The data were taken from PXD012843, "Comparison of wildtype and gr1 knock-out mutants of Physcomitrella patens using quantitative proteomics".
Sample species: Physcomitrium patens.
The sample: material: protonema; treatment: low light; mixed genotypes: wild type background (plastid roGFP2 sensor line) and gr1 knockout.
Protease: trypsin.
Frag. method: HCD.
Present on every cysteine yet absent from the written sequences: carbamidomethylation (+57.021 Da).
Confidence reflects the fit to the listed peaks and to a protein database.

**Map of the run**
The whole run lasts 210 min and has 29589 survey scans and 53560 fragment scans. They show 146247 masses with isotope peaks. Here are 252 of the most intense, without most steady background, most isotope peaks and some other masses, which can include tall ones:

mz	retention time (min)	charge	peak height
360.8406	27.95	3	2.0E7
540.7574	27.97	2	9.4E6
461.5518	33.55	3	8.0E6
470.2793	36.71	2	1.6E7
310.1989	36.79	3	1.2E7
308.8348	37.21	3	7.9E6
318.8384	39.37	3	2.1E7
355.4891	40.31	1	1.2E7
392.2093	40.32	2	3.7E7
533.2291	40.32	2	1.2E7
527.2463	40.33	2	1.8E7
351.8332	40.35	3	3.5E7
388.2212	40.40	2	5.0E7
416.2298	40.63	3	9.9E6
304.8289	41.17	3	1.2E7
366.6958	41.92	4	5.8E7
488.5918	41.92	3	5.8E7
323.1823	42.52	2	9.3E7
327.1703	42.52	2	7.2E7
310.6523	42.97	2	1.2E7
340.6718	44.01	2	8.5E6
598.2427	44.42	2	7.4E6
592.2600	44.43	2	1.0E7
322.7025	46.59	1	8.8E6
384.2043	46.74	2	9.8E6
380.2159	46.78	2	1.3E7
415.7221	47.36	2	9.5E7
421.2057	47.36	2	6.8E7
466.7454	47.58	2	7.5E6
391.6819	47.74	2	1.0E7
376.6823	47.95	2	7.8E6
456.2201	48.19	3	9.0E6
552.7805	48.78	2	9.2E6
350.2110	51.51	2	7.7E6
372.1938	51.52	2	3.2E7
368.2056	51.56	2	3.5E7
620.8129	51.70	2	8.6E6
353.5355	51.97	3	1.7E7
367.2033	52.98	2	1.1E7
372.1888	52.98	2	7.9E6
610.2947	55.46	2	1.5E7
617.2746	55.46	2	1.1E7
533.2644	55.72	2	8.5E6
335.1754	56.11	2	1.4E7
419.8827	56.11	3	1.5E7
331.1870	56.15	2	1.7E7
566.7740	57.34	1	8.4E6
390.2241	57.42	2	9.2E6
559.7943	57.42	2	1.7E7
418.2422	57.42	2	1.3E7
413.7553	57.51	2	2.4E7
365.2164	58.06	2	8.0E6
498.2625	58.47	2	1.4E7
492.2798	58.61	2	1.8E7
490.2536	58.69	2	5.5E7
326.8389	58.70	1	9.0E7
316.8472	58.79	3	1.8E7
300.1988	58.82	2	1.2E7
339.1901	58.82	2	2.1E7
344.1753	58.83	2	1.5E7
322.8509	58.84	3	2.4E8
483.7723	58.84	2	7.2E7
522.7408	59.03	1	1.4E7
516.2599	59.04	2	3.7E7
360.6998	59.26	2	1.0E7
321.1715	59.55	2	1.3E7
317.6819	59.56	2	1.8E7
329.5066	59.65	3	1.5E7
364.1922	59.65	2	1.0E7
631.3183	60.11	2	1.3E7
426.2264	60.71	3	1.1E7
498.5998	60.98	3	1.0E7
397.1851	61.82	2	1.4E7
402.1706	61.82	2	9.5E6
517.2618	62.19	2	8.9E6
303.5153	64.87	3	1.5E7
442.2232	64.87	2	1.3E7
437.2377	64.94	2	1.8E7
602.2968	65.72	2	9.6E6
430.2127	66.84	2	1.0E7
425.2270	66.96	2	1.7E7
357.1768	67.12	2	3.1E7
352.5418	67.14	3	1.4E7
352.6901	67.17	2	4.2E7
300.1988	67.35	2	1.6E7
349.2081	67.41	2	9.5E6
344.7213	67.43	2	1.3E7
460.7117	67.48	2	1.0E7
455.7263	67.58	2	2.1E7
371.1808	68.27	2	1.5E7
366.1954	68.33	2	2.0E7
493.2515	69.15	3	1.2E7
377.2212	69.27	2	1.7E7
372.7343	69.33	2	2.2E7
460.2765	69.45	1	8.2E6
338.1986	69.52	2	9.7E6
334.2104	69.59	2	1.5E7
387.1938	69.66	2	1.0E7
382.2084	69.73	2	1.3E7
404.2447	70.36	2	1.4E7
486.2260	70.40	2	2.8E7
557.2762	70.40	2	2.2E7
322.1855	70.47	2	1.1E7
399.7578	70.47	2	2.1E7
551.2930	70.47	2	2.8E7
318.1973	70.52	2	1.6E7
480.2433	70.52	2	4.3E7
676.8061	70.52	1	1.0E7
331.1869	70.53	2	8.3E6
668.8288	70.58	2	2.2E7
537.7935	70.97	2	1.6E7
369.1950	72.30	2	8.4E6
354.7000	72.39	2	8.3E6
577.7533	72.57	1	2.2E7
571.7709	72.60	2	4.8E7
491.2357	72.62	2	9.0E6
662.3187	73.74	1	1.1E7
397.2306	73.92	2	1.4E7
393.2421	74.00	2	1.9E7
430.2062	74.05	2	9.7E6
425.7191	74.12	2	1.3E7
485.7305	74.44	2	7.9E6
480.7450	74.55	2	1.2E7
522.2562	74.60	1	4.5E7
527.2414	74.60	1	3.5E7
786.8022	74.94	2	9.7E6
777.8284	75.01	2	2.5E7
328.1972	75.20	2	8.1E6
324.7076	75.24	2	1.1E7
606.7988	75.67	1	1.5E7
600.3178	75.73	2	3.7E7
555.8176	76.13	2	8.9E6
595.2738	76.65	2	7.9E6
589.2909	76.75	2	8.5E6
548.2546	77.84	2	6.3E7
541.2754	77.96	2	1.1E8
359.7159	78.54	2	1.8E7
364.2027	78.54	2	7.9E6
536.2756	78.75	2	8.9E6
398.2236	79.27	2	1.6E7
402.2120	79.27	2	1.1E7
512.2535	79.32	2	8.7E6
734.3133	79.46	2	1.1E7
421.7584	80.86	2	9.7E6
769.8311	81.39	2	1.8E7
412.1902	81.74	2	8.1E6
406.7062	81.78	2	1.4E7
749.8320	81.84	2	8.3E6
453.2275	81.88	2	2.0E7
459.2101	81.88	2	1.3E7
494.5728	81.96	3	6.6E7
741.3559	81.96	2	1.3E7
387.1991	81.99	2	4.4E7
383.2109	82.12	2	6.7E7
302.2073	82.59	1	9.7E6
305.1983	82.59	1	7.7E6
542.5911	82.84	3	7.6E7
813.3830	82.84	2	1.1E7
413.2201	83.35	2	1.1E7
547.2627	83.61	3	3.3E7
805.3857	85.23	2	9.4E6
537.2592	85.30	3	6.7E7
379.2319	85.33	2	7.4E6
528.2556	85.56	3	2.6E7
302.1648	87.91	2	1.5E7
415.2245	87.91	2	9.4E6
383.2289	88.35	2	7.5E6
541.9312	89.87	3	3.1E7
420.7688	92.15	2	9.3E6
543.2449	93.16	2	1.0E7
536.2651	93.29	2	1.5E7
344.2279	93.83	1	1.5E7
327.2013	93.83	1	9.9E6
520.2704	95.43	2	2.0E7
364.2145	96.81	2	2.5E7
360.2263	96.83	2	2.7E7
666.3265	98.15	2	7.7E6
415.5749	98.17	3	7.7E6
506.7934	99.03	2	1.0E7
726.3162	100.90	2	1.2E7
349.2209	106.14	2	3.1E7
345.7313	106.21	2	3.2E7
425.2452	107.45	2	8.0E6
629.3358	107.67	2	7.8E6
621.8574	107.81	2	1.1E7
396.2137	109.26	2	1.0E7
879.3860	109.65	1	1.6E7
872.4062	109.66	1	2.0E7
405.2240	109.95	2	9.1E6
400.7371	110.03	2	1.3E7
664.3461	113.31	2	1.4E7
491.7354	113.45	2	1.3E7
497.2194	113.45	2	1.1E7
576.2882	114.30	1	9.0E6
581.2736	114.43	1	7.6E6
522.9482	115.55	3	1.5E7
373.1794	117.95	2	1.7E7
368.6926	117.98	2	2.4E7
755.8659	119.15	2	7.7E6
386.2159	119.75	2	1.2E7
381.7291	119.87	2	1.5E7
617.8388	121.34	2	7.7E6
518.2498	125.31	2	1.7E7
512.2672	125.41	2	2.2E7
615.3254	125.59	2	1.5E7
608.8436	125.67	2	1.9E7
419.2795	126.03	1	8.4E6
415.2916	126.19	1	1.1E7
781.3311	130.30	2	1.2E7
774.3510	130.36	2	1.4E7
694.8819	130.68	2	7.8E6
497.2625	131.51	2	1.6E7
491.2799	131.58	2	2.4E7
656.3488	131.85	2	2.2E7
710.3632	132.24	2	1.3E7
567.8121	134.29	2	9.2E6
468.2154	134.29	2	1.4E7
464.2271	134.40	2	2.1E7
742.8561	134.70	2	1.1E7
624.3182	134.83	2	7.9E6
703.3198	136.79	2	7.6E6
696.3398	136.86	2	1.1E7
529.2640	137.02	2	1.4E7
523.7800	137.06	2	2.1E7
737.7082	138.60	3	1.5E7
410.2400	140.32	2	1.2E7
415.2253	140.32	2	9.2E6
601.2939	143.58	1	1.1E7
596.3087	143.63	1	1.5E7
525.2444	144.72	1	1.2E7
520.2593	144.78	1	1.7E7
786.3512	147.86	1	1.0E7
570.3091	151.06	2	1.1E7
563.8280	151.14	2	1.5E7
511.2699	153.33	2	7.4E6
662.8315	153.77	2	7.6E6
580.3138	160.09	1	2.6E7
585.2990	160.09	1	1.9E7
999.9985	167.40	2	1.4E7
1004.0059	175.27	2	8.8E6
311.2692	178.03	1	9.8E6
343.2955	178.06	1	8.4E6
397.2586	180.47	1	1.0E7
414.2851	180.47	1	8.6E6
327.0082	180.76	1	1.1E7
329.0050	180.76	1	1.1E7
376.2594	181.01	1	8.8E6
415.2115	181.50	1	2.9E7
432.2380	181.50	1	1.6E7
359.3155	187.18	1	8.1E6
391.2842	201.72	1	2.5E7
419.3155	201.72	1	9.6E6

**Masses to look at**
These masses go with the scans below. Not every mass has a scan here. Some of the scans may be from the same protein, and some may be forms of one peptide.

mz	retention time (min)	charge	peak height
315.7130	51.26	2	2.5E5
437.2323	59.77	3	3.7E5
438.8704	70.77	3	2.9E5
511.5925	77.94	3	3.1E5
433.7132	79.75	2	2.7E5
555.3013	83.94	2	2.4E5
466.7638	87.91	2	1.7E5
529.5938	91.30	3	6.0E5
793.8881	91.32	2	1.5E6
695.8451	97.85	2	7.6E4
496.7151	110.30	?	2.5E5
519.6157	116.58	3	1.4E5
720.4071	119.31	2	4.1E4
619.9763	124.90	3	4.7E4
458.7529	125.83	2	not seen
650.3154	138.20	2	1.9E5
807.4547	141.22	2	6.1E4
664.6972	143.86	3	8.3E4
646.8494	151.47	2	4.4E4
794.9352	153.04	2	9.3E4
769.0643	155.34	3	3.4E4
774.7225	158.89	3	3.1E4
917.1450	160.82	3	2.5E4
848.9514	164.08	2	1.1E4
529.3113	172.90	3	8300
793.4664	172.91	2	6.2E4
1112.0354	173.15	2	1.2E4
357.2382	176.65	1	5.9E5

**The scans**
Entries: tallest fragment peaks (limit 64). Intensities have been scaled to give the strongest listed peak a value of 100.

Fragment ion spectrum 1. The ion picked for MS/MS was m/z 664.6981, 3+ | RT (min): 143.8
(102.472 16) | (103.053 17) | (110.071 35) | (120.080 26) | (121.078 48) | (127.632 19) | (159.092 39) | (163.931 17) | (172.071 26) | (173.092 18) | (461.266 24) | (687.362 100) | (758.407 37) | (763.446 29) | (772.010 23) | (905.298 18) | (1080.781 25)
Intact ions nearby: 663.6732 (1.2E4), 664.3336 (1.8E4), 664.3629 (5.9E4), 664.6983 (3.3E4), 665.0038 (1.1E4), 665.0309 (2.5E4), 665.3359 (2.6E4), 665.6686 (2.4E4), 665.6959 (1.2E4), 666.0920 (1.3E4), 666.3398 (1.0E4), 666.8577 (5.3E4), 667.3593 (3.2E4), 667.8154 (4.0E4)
Sequence: TGHLQILWGNLAPEGSVAK selected as M+1
Probability correct: 0.60
Alternatives: none found
Fragment ions:
(102.472 16) none | (103.053 17) none | (110.071 35) imm. H | (120.080 26) none | (121.078 48) none | (127.632 19) none | (159.092 39) imm. W | (163.931 17) none | (172.071 26) internal GN | (173.092 18) none | (461.266 24) y5 | (687.362 100) y7 | (758.407 37) y8 | (763.446 29) b7 | (772.010 23) none | (905.298 18) none | (1080.781 25) none

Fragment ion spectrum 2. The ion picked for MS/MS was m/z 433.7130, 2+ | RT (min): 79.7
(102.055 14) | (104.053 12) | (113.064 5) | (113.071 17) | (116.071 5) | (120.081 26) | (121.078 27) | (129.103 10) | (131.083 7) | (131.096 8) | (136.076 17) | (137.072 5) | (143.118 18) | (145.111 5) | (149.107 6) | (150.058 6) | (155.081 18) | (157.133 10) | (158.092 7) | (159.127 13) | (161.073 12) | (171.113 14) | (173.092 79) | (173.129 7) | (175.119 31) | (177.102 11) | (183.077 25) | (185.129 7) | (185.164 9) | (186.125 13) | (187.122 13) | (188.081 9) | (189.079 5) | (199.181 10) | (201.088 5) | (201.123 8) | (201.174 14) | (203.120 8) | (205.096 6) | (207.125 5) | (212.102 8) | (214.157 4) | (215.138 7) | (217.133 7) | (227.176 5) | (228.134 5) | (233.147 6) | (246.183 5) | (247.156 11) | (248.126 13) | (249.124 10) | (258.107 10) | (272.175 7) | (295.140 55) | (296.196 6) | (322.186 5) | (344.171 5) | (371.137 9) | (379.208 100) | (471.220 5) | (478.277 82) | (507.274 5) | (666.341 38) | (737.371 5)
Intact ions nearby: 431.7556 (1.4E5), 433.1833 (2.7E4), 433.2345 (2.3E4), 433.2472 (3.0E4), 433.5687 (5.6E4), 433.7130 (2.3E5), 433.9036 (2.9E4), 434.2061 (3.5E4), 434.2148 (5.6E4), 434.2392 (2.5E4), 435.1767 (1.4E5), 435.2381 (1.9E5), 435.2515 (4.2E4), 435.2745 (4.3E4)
Sequence: EAGMVGFR
Probability correct: 0.99
Alternatives: none found
Fragment ions:
(102.055 14) a1 | (104.053 12) imm. M | (113.064 5) none | (113.071 17) none | (116.071 5) none | (120.081 26) imm. F | (121.078 27) none | (129.103 10) none | (131.083 7) none | (131.096 8) none | (136.076 17) none | (137.072 5) none | (143.118 18) none | (145.111 5) none | (149.107 6) none | (150.058 6) none | (155.081 18) none | (157.133 10) none | (158.092 7) y1-NH3 | (159.127 13) none | (161.073 12) none | (171.113 14) none | (173.092 79) a2 | (173.129 7) none | (175.119 31) y1 | (177.102 11) internal GF-CO | (183.077 25) b2-H2O | (185.129 7) none | (185.164 9) none | (186.125 13) none | (187.122 13) none | (188.081 9) none | (189.079 5) none | (199.181 10) none | (201.088 5) b2 | (201.123 8) none | (201.174 14) none | (203.120 8) none | (205.096 6) internal GF | (207.125 5) none | (212.102 8) none | (214.157 4) none | (215.138 7) none | (217.133 7) none | (227.176 5) none | (228.134 5) none | (233.147 6) none | (246.183 5) none | (247.156 11) none | (248.126 13) none | (249.124 10) none | (258.107 10) b3 | (272.175 7) none | (295.140 55) none | (296.196 6) none | (322.186 5) y2 | (344.171 5) none | (371.137 9) b4-H2O | (379.208 100) y3 | (471.220 5) none | (478.277 82) y4 | (507.274 5) none | (666.341 38) y6 | (737.371 5) y7

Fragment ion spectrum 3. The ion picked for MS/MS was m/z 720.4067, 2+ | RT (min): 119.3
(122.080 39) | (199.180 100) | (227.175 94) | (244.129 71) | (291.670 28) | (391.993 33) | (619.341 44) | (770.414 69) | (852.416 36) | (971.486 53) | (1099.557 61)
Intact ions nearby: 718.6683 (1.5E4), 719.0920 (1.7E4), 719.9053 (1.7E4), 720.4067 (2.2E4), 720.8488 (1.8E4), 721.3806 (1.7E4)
Sequence: LILGANSPAIAENR selected as M+1
Probability correct: 0.90
Alternatives: none found
Fragment ions:
(122.080 39) none | (199.180 100) a2 | (227.175 94) b2 | (244.129 71) none | (291.670 28) none | (391.993 33) none | (619.341 44) none | (770.414 69) y7 | (852.416 36) none | (971.486 53) y9 | (1099.557 61) y11

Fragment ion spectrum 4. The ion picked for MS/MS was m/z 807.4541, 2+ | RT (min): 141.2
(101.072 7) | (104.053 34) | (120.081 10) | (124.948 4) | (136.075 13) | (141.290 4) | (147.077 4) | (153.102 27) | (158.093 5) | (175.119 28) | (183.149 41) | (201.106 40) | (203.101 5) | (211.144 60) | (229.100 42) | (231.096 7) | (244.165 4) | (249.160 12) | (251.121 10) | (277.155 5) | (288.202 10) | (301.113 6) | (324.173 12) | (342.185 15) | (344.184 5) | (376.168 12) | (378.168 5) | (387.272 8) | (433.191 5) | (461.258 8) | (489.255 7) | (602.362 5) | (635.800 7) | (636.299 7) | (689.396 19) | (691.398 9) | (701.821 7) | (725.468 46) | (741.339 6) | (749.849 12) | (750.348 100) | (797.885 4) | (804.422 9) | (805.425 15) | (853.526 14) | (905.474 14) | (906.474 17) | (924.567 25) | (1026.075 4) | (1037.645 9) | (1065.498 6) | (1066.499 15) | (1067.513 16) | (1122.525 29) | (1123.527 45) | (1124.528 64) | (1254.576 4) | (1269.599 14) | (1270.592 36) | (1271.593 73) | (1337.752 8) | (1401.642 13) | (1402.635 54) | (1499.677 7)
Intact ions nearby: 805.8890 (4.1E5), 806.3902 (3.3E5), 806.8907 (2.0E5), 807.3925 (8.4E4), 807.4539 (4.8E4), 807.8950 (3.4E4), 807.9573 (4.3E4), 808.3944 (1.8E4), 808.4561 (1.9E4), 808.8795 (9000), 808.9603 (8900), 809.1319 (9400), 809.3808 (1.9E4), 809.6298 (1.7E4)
Sequence: IYGDQLAQPGAIIVR
Probability correct: 0.90
Alternatives: none found
Fragment ions:
(101.072 7) imm. Q | (104.053 34) none | (120.081 10) none | (124.948 4) none | (136.075 13) imm. Y | (141.290 4) none | (147.077 4) none | (153.102 27) none | (158.093 5) y1-NH3 | (175.119 28) y1 | (183.149 41) none | (201.106 40) none | (203.101 5) none | (211.144 60) none | (229.100 42) none | (231.096 7) none | (244.165 4) none | (249.160 12) a2 | (251.121 10) none | (277.155 5) b2 | (288.202 10) none | (301.113 6) none | (324.173 12) none | (342.185 15) none | (344.184 5) none | (376.168 12) none | (378.168 5) none | (387.272 8) y3 | (433.191 5) none | (461.258 8) none | (489.255 7) none | (602.362 5) none | (635.800 7) none | (636.299 7) none | (689.396 19) none | (691.398 9) none | (701.821 7) none | (725.468 46) y7 | (741.339 6) none | (749.849 12) none | (750.348 100) none | (797.885 4) none | (804.422 9) none | (805.425 15) none | (853.526 14) y8 | (905.474 14) none | (906.474 17) none | (924.567 25) y9 | (1026.075 4) none | (1037.645 9) y10 | (1065.498 6) none | (1066.499 15) none | (1067.513 16) none | (1122.525 29) none | (1123.527 45) none | (1124.528 64) none | (1254.576 4) none | (1269.599 14) none | (1270.592 36) none | (1271.593 73) none | (1337.752 8) y13 | (1401.642 13) none | (1402.635 54) none | (1499.677 7) none
Further peaks fit a co-eluting peptide: LPMFGCTDSSQVLR [z=2] - b2 211.144, y2 288.202, b3 342.185, b4 489.255, y5 602.362, y6 689.396, y7 804.422, y8 905.474, y9 1065.498, y10 1122.525

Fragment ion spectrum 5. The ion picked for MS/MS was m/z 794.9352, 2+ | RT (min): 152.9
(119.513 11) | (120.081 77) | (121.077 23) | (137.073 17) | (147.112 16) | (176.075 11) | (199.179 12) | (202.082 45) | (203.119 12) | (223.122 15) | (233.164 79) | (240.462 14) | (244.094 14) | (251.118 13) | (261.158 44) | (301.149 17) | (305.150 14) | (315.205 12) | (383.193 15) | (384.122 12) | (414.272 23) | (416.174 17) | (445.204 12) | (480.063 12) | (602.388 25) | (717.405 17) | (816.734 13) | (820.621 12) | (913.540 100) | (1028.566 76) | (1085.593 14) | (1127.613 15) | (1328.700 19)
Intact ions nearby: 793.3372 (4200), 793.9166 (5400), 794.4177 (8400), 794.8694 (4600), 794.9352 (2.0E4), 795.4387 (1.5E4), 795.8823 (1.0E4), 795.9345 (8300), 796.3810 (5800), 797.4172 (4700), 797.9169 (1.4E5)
Sequence: FLSNVDPVDASIALK
Probability correct: 0.99
Alternatives: none found
Fragment ions:
(119.513 11) none | (120.081 77) imm. F | (121.077 23) none | (137.073 17) none | (147.112 16) y1 | (176.075 11) none | (199.179 12) none | (202.082 45) internal SN | (203.119 12) none | (223.122 15) none | (233.164 79) a2 | (240.462 14) none | (244.094 14) none | (251.118 13) none | (261.158 44) b2 | (301.149 17) internal SNV | (305.150 14) none | (315.205 12) none | (383.193 15) internal PVDA | (384.122 12) none | (414.272 23) none | (416.174 17) internal SNVD | (445.204 12) b4-NH3 | (480.063 12) none | (602.388 25) y6 | (717.405 17) y7 | (816.734 13) none | (820.621 12) none | (913.540 100) y9 | (1028.566 76) y10 | (1085.593 14) none | (1127.613 15) y11 | (1328.700 19) y13

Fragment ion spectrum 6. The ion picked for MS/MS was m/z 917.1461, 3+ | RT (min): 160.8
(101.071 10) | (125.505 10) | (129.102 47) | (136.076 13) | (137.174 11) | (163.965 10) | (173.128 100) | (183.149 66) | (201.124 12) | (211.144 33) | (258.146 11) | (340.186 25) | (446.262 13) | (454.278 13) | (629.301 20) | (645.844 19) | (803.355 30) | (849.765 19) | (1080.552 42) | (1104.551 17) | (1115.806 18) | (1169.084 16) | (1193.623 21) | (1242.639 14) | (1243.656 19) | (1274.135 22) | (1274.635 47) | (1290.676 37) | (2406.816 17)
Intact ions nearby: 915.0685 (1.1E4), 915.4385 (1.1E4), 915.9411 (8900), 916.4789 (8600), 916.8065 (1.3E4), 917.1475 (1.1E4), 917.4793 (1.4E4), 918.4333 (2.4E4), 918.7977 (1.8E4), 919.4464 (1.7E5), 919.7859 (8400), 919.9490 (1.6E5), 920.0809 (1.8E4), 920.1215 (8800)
Sequence: TVPLEIM[Oxidation]VDGEKEPIYGATLEELGK selected as M+2
Probability correct: 0.90
Alternatives: none found
Fragment ions:
(101.071 10) none | (125.505 10) none | (129.102 47) y1-H2O | (136.076 13) imm. Y | (137.174 11) none | (163.965 10) none | (173.128 100) a2 | (183.149 66) internal PL-CO | (201.124 12) b2 | (211.144 33) internal PL | (258.146 11) none | (340.186 25) internal PLE | (446.262 13) y4 | (454.278 13) none | (629.301 20) none | (645.844 19) y12++ | (803.355 30) none | (849.765 19) y23+++ | (1080.552 42) y10 | (1104.551 17) y20++ | (1115.806 18) none | (1169.084 16) y21++ | (1193.623 21) y11 | (1242.639 14) none | (1243.656 19) none | (1274.135 22) y23++ | (1274.635 47) y23++ M+1 | (1290.676 37) y12 | (2406.816 17) none

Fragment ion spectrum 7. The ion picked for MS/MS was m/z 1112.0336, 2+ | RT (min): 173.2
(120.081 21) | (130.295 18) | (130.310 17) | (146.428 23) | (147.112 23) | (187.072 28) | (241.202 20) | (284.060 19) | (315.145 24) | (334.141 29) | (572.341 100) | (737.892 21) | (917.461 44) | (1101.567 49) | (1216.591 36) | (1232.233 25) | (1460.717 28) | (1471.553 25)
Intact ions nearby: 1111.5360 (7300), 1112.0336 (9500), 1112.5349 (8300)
Sequence: VFEGEEAMLDAITEDPQSLK selected as M+1
Probability correct: 0.90
Alternatives: none found
Fragment ions:
(120.081 21) imm. F | (130.295 18) none | (130.310 17) none | (146.428 23) none | (147.112 23) y1 | (187.072 28) internal EG | (241.202 20) none | (284.060 19) none | (315.145 24) none | (334.141 29) none | (572.341 100) y5 | (737.892 21) none | (917.461 44) y8 | (1101.567 49) y10 | (1216.591 36) y11 | (1232.233 25) none | (1460.717 28) y13 | (1471.553 25) none

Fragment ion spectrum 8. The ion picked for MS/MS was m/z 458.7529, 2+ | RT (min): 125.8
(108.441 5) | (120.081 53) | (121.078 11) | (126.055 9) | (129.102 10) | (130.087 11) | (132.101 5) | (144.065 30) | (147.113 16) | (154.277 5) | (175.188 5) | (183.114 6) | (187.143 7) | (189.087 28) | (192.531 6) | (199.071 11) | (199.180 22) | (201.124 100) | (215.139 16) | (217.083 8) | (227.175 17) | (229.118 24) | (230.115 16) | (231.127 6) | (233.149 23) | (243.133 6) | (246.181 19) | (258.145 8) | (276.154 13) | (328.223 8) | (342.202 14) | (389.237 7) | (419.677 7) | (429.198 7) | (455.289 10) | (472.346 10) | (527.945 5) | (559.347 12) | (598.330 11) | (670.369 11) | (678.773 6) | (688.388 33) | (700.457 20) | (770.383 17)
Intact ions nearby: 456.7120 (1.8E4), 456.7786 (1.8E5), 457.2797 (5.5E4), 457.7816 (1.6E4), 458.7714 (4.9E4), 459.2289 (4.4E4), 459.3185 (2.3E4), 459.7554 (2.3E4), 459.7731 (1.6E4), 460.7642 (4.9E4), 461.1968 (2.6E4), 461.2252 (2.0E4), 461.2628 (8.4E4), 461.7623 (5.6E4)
Sequence: DLEGLIEK
Probability correct: 0.99
Alternatives: none found
Fragment ions:
(108.441 5) none | (120.081 53) none | (121.078 11) none | (126.055 9) none | (129.102 10) y1-H2O | (130.087 11) y1-NH3 | (132.101 5) none | (144.065 30) none | (147.113 16) y1 | (154.277 5) none | (175.188 5) none | (183.114 6) none | (187.143 7) none | (189.087 28) none | (192.531 6) none | (199.071 11) none | (199.180 22) none | (201.124 100) a2 | (215.139 16) none | (217.083 8) none | (227.175 17) none | (229.118 24) b2 | (230.115 16) none | (231.127 6) none | (233.149 23) none | (243.133 6) none | (246.181 19) none | (258.145 8) y2-H2O | (276.154 13) y2 | (328.223 8) none | (342.202 14) none | (389.237 7) y3 | (419.677 7) none | (429.198 7) none | (455.289 10) none | (472.346 10) none | (527.945 5) none | (559.347 12) y5 | (598.330 11) none | (670.369 11) y6-H2O | (678.773 6) none | (688.388 33) y6 | (700.457 20) none | (770.383 17) b7

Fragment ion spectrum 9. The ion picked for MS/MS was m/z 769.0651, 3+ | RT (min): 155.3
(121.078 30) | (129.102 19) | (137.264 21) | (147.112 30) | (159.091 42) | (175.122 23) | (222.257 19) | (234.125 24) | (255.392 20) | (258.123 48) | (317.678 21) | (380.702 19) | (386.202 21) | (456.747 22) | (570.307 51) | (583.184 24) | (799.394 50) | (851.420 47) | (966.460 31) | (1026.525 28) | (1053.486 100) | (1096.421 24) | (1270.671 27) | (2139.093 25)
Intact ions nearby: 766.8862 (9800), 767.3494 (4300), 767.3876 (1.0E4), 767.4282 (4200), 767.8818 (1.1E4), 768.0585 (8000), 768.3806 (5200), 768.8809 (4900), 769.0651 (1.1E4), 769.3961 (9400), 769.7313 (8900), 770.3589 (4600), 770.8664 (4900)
Sequence: KQEGEQVLNLLSDGLQDYQK
Probability correct: 0.90
Alternatives: none found
Fragment ions:
(121.078 30) none | (129.102 19) y1-H2O | (137.264 21) none | (147.112 30) y1 | (159.091 42) none | (175.122 23) none | (222.257 19) none | (234.125 24) none | (255.392 20) none | (258.123 48) none | (317.678 21) none | (380.702 19) none | (386.202 21) b3 | (456.747 22) b8++ | (570.307 51) b10++ | (583.184 24) none | (799.394 50) b7 | (851.420 47) y7 | (966.460 31) y8 | (1026.525 28) b9 | (1053.486 100) y9 | (1096.421 24) none | (1270.671 27) none | (2139.093 25) none

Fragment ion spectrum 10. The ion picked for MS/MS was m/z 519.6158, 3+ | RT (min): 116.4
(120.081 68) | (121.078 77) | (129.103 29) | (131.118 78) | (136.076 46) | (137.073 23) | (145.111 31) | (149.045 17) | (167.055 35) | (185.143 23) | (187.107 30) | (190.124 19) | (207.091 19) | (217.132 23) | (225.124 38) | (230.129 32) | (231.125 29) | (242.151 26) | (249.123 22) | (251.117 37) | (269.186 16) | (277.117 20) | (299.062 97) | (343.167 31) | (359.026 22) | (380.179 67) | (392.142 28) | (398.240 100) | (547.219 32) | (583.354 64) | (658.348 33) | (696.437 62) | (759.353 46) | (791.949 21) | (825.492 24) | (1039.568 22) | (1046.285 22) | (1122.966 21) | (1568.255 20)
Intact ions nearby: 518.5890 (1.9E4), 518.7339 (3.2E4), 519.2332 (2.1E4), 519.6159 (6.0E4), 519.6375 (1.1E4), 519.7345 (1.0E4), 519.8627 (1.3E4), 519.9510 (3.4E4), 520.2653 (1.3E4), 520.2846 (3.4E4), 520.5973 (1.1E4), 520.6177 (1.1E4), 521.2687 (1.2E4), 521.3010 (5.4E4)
Sequence: LQFEDVELGKPGPK
Probability correct: 0.90
Alternatives: none found
Fragment ions:
(120.081 68) imm. F | (121.078 77) none | (129.103 29) y1-H2O | (131.118 78) none | (136.076 46) none | (137.073 23) none | (145.111 31) none | (149.045 17) none | (167.055 35) none | (185.143 23) none | (187.107 30) none | (190.124 19) none | (207.091 19) none | (217.132 23) none | (225.124 38) b2-NH3 | (230.129 32) none | (231.125 29) none | (242.151 26) b2 | (249.123 22) none | (251.117 37) none | (269.186 16) none | (277.117 20) none | (299.062 97) none | (343.167 31) none | (359.026 22) none | (380.179 67) none | (392.142 28) none | (398.240 100) y4 | (547.219 32) none | (583.354 64) y6 | (658.348 33) y12++ | (696.437 62) y7 | (759.353 46) none | (791.949 21) none | (825.492 24) y8 | (1039.568 22) y10 | (1046.285 22) none | (1122.966 21) none | (1568.255 20) none

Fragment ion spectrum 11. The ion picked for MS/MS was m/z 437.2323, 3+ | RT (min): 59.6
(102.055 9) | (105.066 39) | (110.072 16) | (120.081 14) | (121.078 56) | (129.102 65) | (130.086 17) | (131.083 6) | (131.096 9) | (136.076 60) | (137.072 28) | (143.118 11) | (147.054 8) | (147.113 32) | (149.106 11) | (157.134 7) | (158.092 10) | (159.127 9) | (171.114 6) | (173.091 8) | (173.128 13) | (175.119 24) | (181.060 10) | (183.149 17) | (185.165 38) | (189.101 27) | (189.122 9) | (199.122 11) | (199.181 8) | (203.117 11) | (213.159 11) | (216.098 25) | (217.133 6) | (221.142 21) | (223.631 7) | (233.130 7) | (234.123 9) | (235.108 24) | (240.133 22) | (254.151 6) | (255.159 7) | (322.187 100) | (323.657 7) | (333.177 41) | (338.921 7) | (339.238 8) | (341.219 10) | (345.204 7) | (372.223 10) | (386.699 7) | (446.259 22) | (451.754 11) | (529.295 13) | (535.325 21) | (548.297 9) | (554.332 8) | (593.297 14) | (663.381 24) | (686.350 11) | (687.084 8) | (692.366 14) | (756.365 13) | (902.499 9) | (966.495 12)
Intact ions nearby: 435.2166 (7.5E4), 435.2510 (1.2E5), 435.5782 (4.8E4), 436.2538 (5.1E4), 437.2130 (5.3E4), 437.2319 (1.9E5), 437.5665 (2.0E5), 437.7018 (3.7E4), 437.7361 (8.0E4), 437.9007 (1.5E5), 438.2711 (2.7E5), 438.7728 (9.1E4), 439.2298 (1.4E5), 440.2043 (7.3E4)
Sequence: SQKPIYM[Oxidation]IGEK
Probability correct: 0.99
Alternatives: none found
Fragment ions:
(102.055 9) imm. E | (105.066 39) none | (110.072 16) none | (120.081 14) none | (121.078 56) none | (129.102 65) y1-H2O | (130.086 17) y1-NH3 | (131.083 6) none | (131.096 9) none | (136.076 60) imm. Y | (137.072 28) none | (143.118 11) none | (147.054 8) none | (147.113 32) y1 | (149.106 11) none | (157.134 7) none | (158.092 10) none | (159.127 9) none | (171.114 6) none | (173.091 8) none | (173.128 13) none | (175.119 24) none | (181.060 10) none | (183.149 17) none | (185.165 38) none | (189.101 27) none | (189.122 9) none | (199.122 11) none | (199.181 8) none | (203.117 11) none | (213.159 11) none | (216.098 25) b2 | (217.133 6) none | (221.142 21) none | (223.631 7) y4++ | (233.130 7) none | (234.123 9) none | (235.108 24) none | (240.133 22) none | (254.151 6) none | (255.159 7) none | (322.187 100) none | (323.657 7) none | (333.177 41) y3 | (338.921 7) none | (339.238 8) internal KPI | (341.219 10) none | (345.204 7) none | (372.223 10) none | (386.699 7) none | (446.259 22) y4 | (451.754 11) none | (529.295 13) y5-CH4SO | (535.325 21) none | (548.297 9) none | (554.332 8) b5 | (593.297 14) y5 | (663.381 24) none | (686.350 11) none | (687.084 8) none | (692.366 14) y6-CH4SO | (756.365 13) y6 | (902.499 9) y8-CH4SO | (966.495 12) y8

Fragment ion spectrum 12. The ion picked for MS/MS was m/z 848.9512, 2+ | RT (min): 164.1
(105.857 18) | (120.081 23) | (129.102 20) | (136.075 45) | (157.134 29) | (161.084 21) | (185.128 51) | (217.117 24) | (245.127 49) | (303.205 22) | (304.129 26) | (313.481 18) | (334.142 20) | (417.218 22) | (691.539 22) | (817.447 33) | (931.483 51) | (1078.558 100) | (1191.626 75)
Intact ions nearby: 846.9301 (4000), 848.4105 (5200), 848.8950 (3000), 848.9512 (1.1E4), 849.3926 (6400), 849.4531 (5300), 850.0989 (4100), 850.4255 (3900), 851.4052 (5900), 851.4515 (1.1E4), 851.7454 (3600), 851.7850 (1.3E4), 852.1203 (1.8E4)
Sequence: ALASYLFNTEEAIVR
Probability correct: 0.90
Alternatives: none found
Fragment ions:
(105.857 18) none | (120.081 23) imm. F | (129.102 20) none | (136.075 45) imm. Y | (157.134 29) a2 | (161.084 21) none | (185.128 51) b2 | (217.117 24) none | (245.127 49) none | (303.205 22) none | (304.129 26) none | (313.481 18) none | (334.142 20) none | (417.218 22) none | (691.539 22) none | (817.447 33) y7 | (931.483 51) y8 | (1078.558 100) y9 | (1191.626 75) y10

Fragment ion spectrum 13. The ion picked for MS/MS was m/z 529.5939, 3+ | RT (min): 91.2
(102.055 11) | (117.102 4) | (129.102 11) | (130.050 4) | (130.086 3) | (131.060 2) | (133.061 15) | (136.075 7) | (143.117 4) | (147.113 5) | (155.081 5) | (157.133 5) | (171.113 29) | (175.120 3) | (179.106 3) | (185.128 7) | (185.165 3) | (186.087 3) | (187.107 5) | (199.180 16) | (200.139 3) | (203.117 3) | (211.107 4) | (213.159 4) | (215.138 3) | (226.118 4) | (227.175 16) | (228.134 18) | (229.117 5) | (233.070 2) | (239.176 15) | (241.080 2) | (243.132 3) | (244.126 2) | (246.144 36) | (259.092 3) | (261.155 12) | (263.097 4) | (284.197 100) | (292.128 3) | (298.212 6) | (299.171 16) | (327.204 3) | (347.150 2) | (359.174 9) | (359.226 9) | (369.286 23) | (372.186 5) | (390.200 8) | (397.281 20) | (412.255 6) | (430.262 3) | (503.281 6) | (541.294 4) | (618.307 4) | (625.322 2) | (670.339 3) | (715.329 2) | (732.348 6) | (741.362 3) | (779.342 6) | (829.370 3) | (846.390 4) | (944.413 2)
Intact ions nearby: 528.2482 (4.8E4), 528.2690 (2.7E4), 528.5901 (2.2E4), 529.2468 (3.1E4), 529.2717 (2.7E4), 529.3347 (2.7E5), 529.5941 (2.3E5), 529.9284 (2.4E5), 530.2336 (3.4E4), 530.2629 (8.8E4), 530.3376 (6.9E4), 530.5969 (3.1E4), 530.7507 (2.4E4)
Sequence: VQALEEANNDLENK
Probability correct: 0.99
Alternatives: none found
Fragment ions:
(102.055 11) imm. E | (117.102 4) none | (129.102 11) y1-H2O | (130.050 4) none | (130.086 3) y1-NH3 | (131.060 2) none | (133.061 15) none | (136.075 7) none | (143.117 4) none | (147.113 5) y1 | (155.081 5) none | (157.133 5) none | (171.113 29) none | (175.120 3) none | (179.106 3) none | (185.128 7) none | (185.165 3) none | (186.087 3) none | (187.107 5) none | (199.180 16) none | (200.139 3) a2 | (203.117 3) none | (211.107 4) b2-NH3 | (213.159 4) none | (215.138 3) none | (226.118 4) none | (227.175 16) none | (228.134 18) b2 | (229.117 5) none | (233.070 2) none | (239.176 15) none | (241.080 2) none | (243.132 3) none | (244.126 2) y2-NH3 | (246.144 36) none | (259.092 3) none | (261.155 12) y2 | (263.097 4) none | (284.197 100) none | (292.128 3) none | (298.212 6) none | (299.171 16) b3 | (327.204 3) none | (347.150 2) none | (359.174 9) none | (359.226 9) none | (369.286 23) none | (372.186 5) y3-H2O | (390.200 8) y3 | (397.281 20) none | (412.255 6) b4 | (430.262 3) none | (503.281 6) y4 | (541.294 4) b5 | (618.307 4) y5 | (625.322 2) none | (670.339 3) b6 | (715.329 2) y6-NH3 | (732.348 6) y6 | (741.362 3) none | (779.342 6) none | (829.370 3) y7-NH3 | (846.390 4) y7 | (944.413 2) none

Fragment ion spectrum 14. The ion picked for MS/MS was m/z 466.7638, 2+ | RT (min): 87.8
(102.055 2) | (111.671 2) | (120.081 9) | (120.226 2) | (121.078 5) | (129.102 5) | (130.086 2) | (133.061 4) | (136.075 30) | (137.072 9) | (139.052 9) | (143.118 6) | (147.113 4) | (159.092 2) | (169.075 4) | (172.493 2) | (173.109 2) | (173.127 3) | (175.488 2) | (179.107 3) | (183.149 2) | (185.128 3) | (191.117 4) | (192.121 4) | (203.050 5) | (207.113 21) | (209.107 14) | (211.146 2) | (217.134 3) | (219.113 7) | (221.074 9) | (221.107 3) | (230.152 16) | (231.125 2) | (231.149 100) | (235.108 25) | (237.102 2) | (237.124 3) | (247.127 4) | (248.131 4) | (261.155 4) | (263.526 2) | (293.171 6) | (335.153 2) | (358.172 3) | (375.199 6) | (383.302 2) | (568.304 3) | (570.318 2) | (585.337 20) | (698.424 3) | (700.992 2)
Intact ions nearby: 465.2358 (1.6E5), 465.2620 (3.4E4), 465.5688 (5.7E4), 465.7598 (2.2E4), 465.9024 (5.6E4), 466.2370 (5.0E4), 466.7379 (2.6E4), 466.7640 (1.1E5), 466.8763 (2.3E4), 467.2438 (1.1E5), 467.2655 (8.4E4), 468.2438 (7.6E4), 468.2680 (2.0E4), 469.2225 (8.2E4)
Sequence: YALPINNK
Probability correct: 0.99
Alternatives: none found
Fragment ions:
(102.055 2) none | (111.671 2) none | (120.081 9) none | (120.226 2) none | (121.078 5) none | (129.102 5) y1-H2O | (130.086 2) y1-NH3 | (133.061 4) none | (136.075 30) imm. Y | (137.072 9) none | (139.052 9) none | (143.118 6) none | (147.113 4) y1 | (159.092 2) none | (169.075 4) none | (172.493 2) none | (173.109 2) none | (173.127 3) none | (175.488 2) none | (179.107 3) none | (183.149 2) none | (185.128 3) none | (191.117 4) none | (192.121 4) none | (203.050 5) none | (207.113 21) a2 | (209.107 14) none | (211.146 2) none | (217.134 3) none | (219.113 7) none | (221.074 9) none | (221.107 3) none | (230.152 16) none | (231.125 2) none | (231.149 100) none | (235.108 25) b2 | (237.102 2) none | (237.124 3) none | (247.127 4) none | (248.131 4) none | (261.155 4) y2 | (263.526 2) none | (293.171 6) y5++ | (335.153 2) none | (358.172 3) y3-NH3 | (375.199 6) y3 | (383.302 2) none | (568.304 3) y5-NH3 | (570.318 2) none | (585.337 20) y5 | (698.424 3) y6 | (700.992 2) none

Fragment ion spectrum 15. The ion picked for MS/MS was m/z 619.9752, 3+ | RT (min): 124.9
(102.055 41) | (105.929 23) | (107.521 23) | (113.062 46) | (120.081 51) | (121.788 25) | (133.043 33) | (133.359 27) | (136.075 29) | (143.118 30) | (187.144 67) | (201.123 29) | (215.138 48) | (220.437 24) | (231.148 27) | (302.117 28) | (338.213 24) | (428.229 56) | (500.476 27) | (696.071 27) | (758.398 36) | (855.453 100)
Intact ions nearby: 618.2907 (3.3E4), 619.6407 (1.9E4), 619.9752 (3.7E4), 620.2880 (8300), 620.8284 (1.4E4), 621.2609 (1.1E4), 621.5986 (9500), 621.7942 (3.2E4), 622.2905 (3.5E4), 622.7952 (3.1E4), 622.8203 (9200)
Sequence: TIAENLAECPPLSEGQK selected as M+1
Probability correct: 0.60
Alternatives: none found
Fragment ions:
(102.055 41) imm. E | (105.929 23) none | (107.521 23) none | (113.062 46) none | (120.081 51) none | (121.788 25) none | (133.043 33) imm. C(cam) | (133.359 27) none | (136.075 29) none | (143.118 30) none | (187.144 67) a2 | (201.123 29) none | (215.138 48) b2 | (220.437 24) none | (231.148 27) none | (302.117 28) none | (338.213 24) none | (428.229 56) y8++ | (500.476 27) none | (696.071 27) none | (758.398 36) y7 | (855.453 100) y8

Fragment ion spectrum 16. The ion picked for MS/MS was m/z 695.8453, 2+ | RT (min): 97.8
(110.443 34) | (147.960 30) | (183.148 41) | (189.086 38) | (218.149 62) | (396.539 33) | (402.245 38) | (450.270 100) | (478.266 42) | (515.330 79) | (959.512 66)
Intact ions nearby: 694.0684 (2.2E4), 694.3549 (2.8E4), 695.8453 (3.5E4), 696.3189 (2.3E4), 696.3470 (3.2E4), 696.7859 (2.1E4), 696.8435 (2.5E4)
Sequence: TSDQSEEVINLR
Probability correct: 0.90
Alternatives: none found
Fragment ions:
(110.443 34) none | (147.960 30) none | (183.148 41) none | (189.086 38) b2 | (218.149 62) none | (396.539 33) none | (402.245 38) y3 | (450.270 100) none | (478.266 42) none | (515.330 79) y4 | (959.512 66) y8

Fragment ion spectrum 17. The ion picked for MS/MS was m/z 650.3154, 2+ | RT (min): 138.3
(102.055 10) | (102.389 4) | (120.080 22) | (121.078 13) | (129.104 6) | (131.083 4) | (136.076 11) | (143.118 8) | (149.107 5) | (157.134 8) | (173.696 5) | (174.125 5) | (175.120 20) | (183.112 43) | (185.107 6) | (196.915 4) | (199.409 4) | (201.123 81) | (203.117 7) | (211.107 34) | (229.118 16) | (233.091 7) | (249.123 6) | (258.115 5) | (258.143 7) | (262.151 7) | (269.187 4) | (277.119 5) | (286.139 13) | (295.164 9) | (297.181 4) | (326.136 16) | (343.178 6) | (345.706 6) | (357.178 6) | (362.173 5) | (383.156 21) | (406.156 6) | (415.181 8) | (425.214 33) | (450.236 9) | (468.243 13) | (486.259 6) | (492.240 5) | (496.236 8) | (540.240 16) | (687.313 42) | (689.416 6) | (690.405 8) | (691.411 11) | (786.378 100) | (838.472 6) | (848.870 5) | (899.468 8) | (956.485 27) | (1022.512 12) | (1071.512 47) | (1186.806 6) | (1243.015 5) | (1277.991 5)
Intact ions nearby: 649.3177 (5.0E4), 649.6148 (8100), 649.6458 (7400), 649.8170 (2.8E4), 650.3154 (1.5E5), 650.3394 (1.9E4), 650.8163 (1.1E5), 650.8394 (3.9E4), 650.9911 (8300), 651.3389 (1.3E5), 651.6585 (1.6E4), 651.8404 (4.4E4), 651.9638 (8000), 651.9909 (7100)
Sequence: EVDGIVFDYSR
Probability correct: 0.99
Alternatives: none found
Fragment ions:
(102.055 10) a1 | (102.389 4) none | (120.080 22) imm. F | (121.078 13) none | (129.104 6) none | (131.083 4) none | (136.076 11) imm. Y | (143.118 8) none | (149.107 5) none | (157.134 8) none | (173.696 5) none | (174.125 5) none | (175.120 20) y1 | (183.112 43) none | (185.107 6) none | (196.915 4) none | (199.409 4) none | (201.123 81) a2 | (203.117 7) none | (211.107 34) b2-H2O | (229.118 16) b2 | (233.091 7) none | (249.123 6) none | (258.115 5) none | (258.143 7) none | (262.151 7) y2 | (269.187 4) none | (277.119 5) none | (286.139 13) internal DGI | (295.164 9) none | (297.181 4) none | (326.136 16) b3-H2O | (343.178 6) none | (345.706 6) none | (357.178 6) none | (362.173 5) internal VFD | (383.156 21) b4-H2O | (406.156 6) none | (415.181 8) none | (425.214 33) y3 | (450.236 9) y7++ | (468.243 13) none | (486.259 6) none | (492.240 5) none | (496.236 8) b5-H2O | (540.240 16) y4 | (687.313 42) y5 | (689.416 6) none | (690.405 8) none | (691.411 11) none | (786.378 100) y6 | (838.472 6) none | (848.870 5) none | (899.468 8) y7 | (956.485 27) y8 | (1022.512 12) none | (1071.512 47) y9 | (1186.806 6) none | (1243.015 5) none | (1277.991 5) none

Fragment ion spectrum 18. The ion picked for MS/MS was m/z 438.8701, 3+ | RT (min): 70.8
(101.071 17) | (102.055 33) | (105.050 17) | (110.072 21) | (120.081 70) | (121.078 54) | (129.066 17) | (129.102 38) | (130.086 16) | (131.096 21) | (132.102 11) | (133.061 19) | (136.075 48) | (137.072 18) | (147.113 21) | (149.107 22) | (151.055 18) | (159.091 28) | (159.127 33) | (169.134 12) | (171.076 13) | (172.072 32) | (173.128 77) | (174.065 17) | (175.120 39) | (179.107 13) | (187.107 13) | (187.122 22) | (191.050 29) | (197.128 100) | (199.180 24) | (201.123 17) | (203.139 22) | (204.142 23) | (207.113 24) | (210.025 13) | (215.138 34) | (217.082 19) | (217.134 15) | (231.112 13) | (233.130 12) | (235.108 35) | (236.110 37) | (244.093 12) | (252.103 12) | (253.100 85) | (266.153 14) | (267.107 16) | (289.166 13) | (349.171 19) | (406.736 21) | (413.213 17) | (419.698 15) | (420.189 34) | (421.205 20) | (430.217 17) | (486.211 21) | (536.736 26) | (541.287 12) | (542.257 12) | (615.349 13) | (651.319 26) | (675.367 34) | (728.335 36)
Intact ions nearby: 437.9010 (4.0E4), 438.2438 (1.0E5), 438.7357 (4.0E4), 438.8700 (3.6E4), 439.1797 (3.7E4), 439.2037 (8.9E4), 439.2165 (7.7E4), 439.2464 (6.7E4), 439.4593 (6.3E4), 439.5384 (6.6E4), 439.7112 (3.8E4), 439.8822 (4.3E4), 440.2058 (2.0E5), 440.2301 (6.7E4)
Sequence: ELTDQWEHEK
Probability correct: 0.99
Alternatives: none found
Fragment ions:
(101.071 17) imm. Q | (102.055 33) a1 | (105.050 17) none | (110.072 21) imm. H | (120.081 70) none | (121.078 54) none | (129.066 17) none | (129.102 38) y1-H2O | (130.086 16) y1-NH3 | (131.096 21) none | (132.102 11) none | (133.061 19) none | (136.075 48) none | (137.072 18) none | (147.113 21) y1 | (149.107 22) none | (151.055 18) none | (159.091 28) imm. W | (159.127 33) none | (169.134 12) none | (171.076 13) none | (172.072 32) none | (173.128 77) none | (174.065 17) none | (175.120 39) none | (179.107 13) none | (187.107 13) none | (187.122 22) none | (191.050 29) none | (197.128 100) none | (199.180 24) none | (201.123 17) none | (203.139 22) none | (204.142 23) none | (207.113 24) y3++ | (210.025 13) none | (215.138 34) a2 | (217.082 19) none | (217.134 15) none | (231.112 13) none | (233.130 12) none | (235.108 35) none | (236.110 37) none | (244.093 12) none | (252.103 12) none | (253.100 85) none | (266.153 14) none | (267.107 16) none | (289.166 13) none | (349.171 19) none | (406.736 21) none | (413.213 17) y3 | (419.698 15) y6-H2O++ | (420.189 34) y6-NH3++ | (421.205 20) none | (430.217 17) none | (486.211 21) y7++ | (536.736 26) y8++ | (541.287 12) none | (542.257 12) y4 | (615.349 13) none | (651.319 26) none | (675.367 34) none | (728.335 36) y5

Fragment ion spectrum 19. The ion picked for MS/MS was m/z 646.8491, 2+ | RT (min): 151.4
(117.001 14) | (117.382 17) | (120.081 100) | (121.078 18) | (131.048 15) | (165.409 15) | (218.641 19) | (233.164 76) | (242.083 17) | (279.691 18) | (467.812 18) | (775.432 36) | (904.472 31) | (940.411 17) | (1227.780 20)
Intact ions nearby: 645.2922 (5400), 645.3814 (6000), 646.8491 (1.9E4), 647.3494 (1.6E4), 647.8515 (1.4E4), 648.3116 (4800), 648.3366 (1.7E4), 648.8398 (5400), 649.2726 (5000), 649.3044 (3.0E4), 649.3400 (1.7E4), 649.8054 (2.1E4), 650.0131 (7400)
Sequence: LFQEWTVELK
Probability correct: 0.60
Alternatives: none found
Fragment ions:
(117.001 14) none | (117.382 17) none | (120.081 100) imm. F | (121.078 18) none | (131.048 15) none | (165.409 15) none | (218.641 19) none | (233.164 76) a2 | (242.083 17) none | (279.691 18) none | (467.812 18) none | (775.432 36) y6 | (904.472 31) b7 | (940.411 17) none | (1227.780 20) none

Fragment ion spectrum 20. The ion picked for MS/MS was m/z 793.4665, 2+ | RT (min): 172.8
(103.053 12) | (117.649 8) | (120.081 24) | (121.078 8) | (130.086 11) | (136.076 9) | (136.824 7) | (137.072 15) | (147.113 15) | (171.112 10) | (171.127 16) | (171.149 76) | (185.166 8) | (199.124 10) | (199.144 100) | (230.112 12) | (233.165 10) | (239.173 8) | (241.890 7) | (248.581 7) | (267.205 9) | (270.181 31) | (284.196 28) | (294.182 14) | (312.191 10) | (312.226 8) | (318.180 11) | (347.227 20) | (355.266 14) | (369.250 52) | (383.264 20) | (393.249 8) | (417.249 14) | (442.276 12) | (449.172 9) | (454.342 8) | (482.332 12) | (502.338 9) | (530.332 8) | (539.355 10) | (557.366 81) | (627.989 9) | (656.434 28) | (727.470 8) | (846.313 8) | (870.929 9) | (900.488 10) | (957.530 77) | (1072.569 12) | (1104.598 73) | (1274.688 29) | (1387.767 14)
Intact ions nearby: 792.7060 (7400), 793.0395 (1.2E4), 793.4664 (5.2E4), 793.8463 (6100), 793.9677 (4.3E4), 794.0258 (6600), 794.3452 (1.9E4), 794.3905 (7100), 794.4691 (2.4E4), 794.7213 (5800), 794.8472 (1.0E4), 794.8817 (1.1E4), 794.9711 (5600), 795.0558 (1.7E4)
Sequence: VVLGLFGEDVPITVK
Probability correct: 0.99
Alternatives: none found
Fragment ions:
(103.053 12) none | (117.649 8) none | (120.081 24) imm. F | (121.078 8) none | (130.086 11) y1-NH3 | (136.076 9) none | (136.824 7) none | (137.072 15) none | (147.113 15) y1 | (171.112 10) internal LG | (171.127 16) none | (171.149 76) a2 | (185.166 8) none | (199.124 10) none | (199.144 100) b2 | (230.112 12) none | (233.165 10) none | (239.173 8) none | (241.890 7) none | (248.581 7) none | (267.205 9) none | (270.181 31) internal VLG | (284.196 28) internal LGL | (294.182 14) internal PIT-H2O | (312.191 10) internal PIT | (312.226 8) b3 | (318.180 11) internal GLF | (347.227 20) y3 | (355.266 14) none | (369.250 52) b4 | (383.264 20) internal VLGL | (393.249 8) none | (417.249 14) none | (442.276 12) none | (449.172 9) none | (454.342 8) none | (482.332 12) b5 | (502.338 9) none | (530.332 8) none | (539.355 10) y5-H2O | (557.366 81) y5 | (627.989 9) none | (656.434 28) y6 | (727.470 8) none | (846.313 8) none | (870.929 9) none | (900.488 10) y8 | (957.530 77) y9 | (1072.569 12) none | (1104.598 73) y10 | (1274.688 29) y12 | (1387.767 14) y13

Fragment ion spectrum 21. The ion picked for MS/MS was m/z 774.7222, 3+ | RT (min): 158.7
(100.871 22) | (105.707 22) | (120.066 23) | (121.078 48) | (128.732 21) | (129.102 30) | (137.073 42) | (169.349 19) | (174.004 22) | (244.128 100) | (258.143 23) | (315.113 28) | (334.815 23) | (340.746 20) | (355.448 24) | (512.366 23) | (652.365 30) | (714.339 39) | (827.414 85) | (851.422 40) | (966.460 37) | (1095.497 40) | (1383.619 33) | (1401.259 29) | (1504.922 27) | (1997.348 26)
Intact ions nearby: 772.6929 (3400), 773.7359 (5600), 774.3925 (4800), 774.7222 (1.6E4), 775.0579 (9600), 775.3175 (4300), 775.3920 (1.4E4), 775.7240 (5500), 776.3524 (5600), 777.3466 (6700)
Sequence: KQEAEQLLSSLEDGLQDYQK
Probability correct: 0.90
Alternatives: none found
Fragment ions:
(100.871 22) none | (105.707 22) none | (120.066 23) none | (121.078 48) none | (128.732 21) none | (129.102 30) y1-H2O | (137.073 42) none | (169.349 19) none | (174.004 22) none | (244.128 100) none | (258.143 23) y2-NH3 | (315.113 28) none | (334.815 23) none | (340.746 20) none | (355.448 24) none | (512.366 23) none | (652.365 30) none | (714.339 39) b6 | (827.414 85) b7 | (851.422 40) y7 | (966.460 37) y8 | (1095.497 40) y9 | (1383.619 33) none | (1401.259 29) none | (1504.922 27) none | (1997.348 26) none

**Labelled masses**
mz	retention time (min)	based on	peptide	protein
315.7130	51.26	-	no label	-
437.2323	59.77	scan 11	SQKPIYM[Oxidation]IGEK	Glucose-6-phosphate isomerase (A9S1G3)
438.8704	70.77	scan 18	ELTDQWEHEK	Clp R domain-containing protein (A0A2K1IG27)
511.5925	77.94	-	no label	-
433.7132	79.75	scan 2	EAGMVGFR	dihydroxy-acid dehydratase (A0A2K1JV99)
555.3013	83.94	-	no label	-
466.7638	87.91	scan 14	YALPINNK	a variant or close relative of peptidylprolyl isomerase (A0A7I4ELL7)
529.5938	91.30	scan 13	VQALEEANNDLENK	KRT9 of Homo sapiens (or a close relative), a contaminant
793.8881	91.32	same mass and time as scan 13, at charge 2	VQALEEANNDLENK	KRT9 of Homo sapiens (or a close relative), a contaminant
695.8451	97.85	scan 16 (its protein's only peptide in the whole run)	TSDQSEEVINLR	GB1/RHD3-type G domain-containing protein (A0A7I4D3V2) (rests on one peptide)
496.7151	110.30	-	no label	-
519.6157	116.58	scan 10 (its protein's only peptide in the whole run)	LQFEDVELGKPGPK	Probable quinone oxidoreductase (A9S4A9) (rests on one peptide)
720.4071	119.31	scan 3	LILGANSPAIAENR selected as M+1	Aspartate aminotransferase (A0A2K1IRV4)
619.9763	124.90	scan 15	TIAENLAECPPLSEGQK selected as M+1 (uncertain)	dihydroxy-acid dehydratase (A0A2K1JV99), if the peptide is right
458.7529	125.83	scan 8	DLEGLIEK	Clp R domain-containing protein (A0A2K1IG27)
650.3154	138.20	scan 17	EVDGIVFDYSR	Glucose-6-phosphate isomerase (A9S1G3)
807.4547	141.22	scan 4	IYGDQLAQPGAIIVR	Large ribosomal subunit protein bL27c (A9RNJ1)
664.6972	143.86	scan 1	TGHLQILWGNLAPEGSVAK selected as M+1 (uncertain)	dihydroxy-acid dehydratase (A0A2K1JV99), if the peptide is right
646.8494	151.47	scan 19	LFQEWTVELK (uncertain)	Aspartate aminotransferase (A0A2K1IRV4), if the peptide is right
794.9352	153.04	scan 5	FLSNVDPVDASIALK	Glucose-6-phosphate isomerase (A9S1G3)
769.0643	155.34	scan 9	KQEGEQVLNLLSDGLQDYQK	a variant or close relative of peptidylprolyl isomerase (A0A7I4ELL7)
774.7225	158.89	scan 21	KQEAEQLLSSLEDGLQDYQK	peptidylprolyl isomerase (A0A7I4ELL7)
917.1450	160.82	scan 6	TVPLEIM[Oxidation]VDGEKEPIYGATLEELGK selected as M+2	peptidylprolyl isomerase (A0A7I4ELL7)
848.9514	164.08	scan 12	ALASYLFNTEEAIVR	Clp R domain-containing protein (A0A2K1IG27)
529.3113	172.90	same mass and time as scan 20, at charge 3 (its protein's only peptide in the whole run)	VVLGLFGEDVPITVK	Peptidyl-prolyl cis-trans isomerase (A0A2K1JKX4) (rests on one peptide)
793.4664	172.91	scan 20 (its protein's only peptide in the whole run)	VVLGLFGEDVPITVK	Peptidyl-prolyl cis-trans isomerase (A0A2K1JKX4) (rests on one peptide)
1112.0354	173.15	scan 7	VFEGEEAMLDAITEDPQSLK selected as M+1	dihydroxy-acid dehydratase (A0A2K1JV99)
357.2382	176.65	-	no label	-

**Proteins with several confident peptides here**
- Scans 2 and 7: 2 peptides of dihydroxy-acid dehydratase (LOC112288744, A0A2K1JV99). These scans cover residues 151-158 and 493-512 of its 642 residues. Scans 1 and 15 may belong here too.
- Scans 5, 11 and 17: 3 peptides of Glucose-6-phosphate isomerase (LOC112282436, A9S1G3). These scans cover residues 43-53, 184-198 and 412-422 of its 571 residues.
- Scans 6, 9, 14 and 21: 4 peptides of peptidylprolyl isomerase (LOC112286976, A0A7I4ELL7) or of its close relatives.
- Scans 8, 12 and 18: 3 peptides of Clp R domain-containing protein (LOC112276563, A0A2K1IG27). These scans cover residues 213-220, 584-593 and 748-762 of its 1028 residues.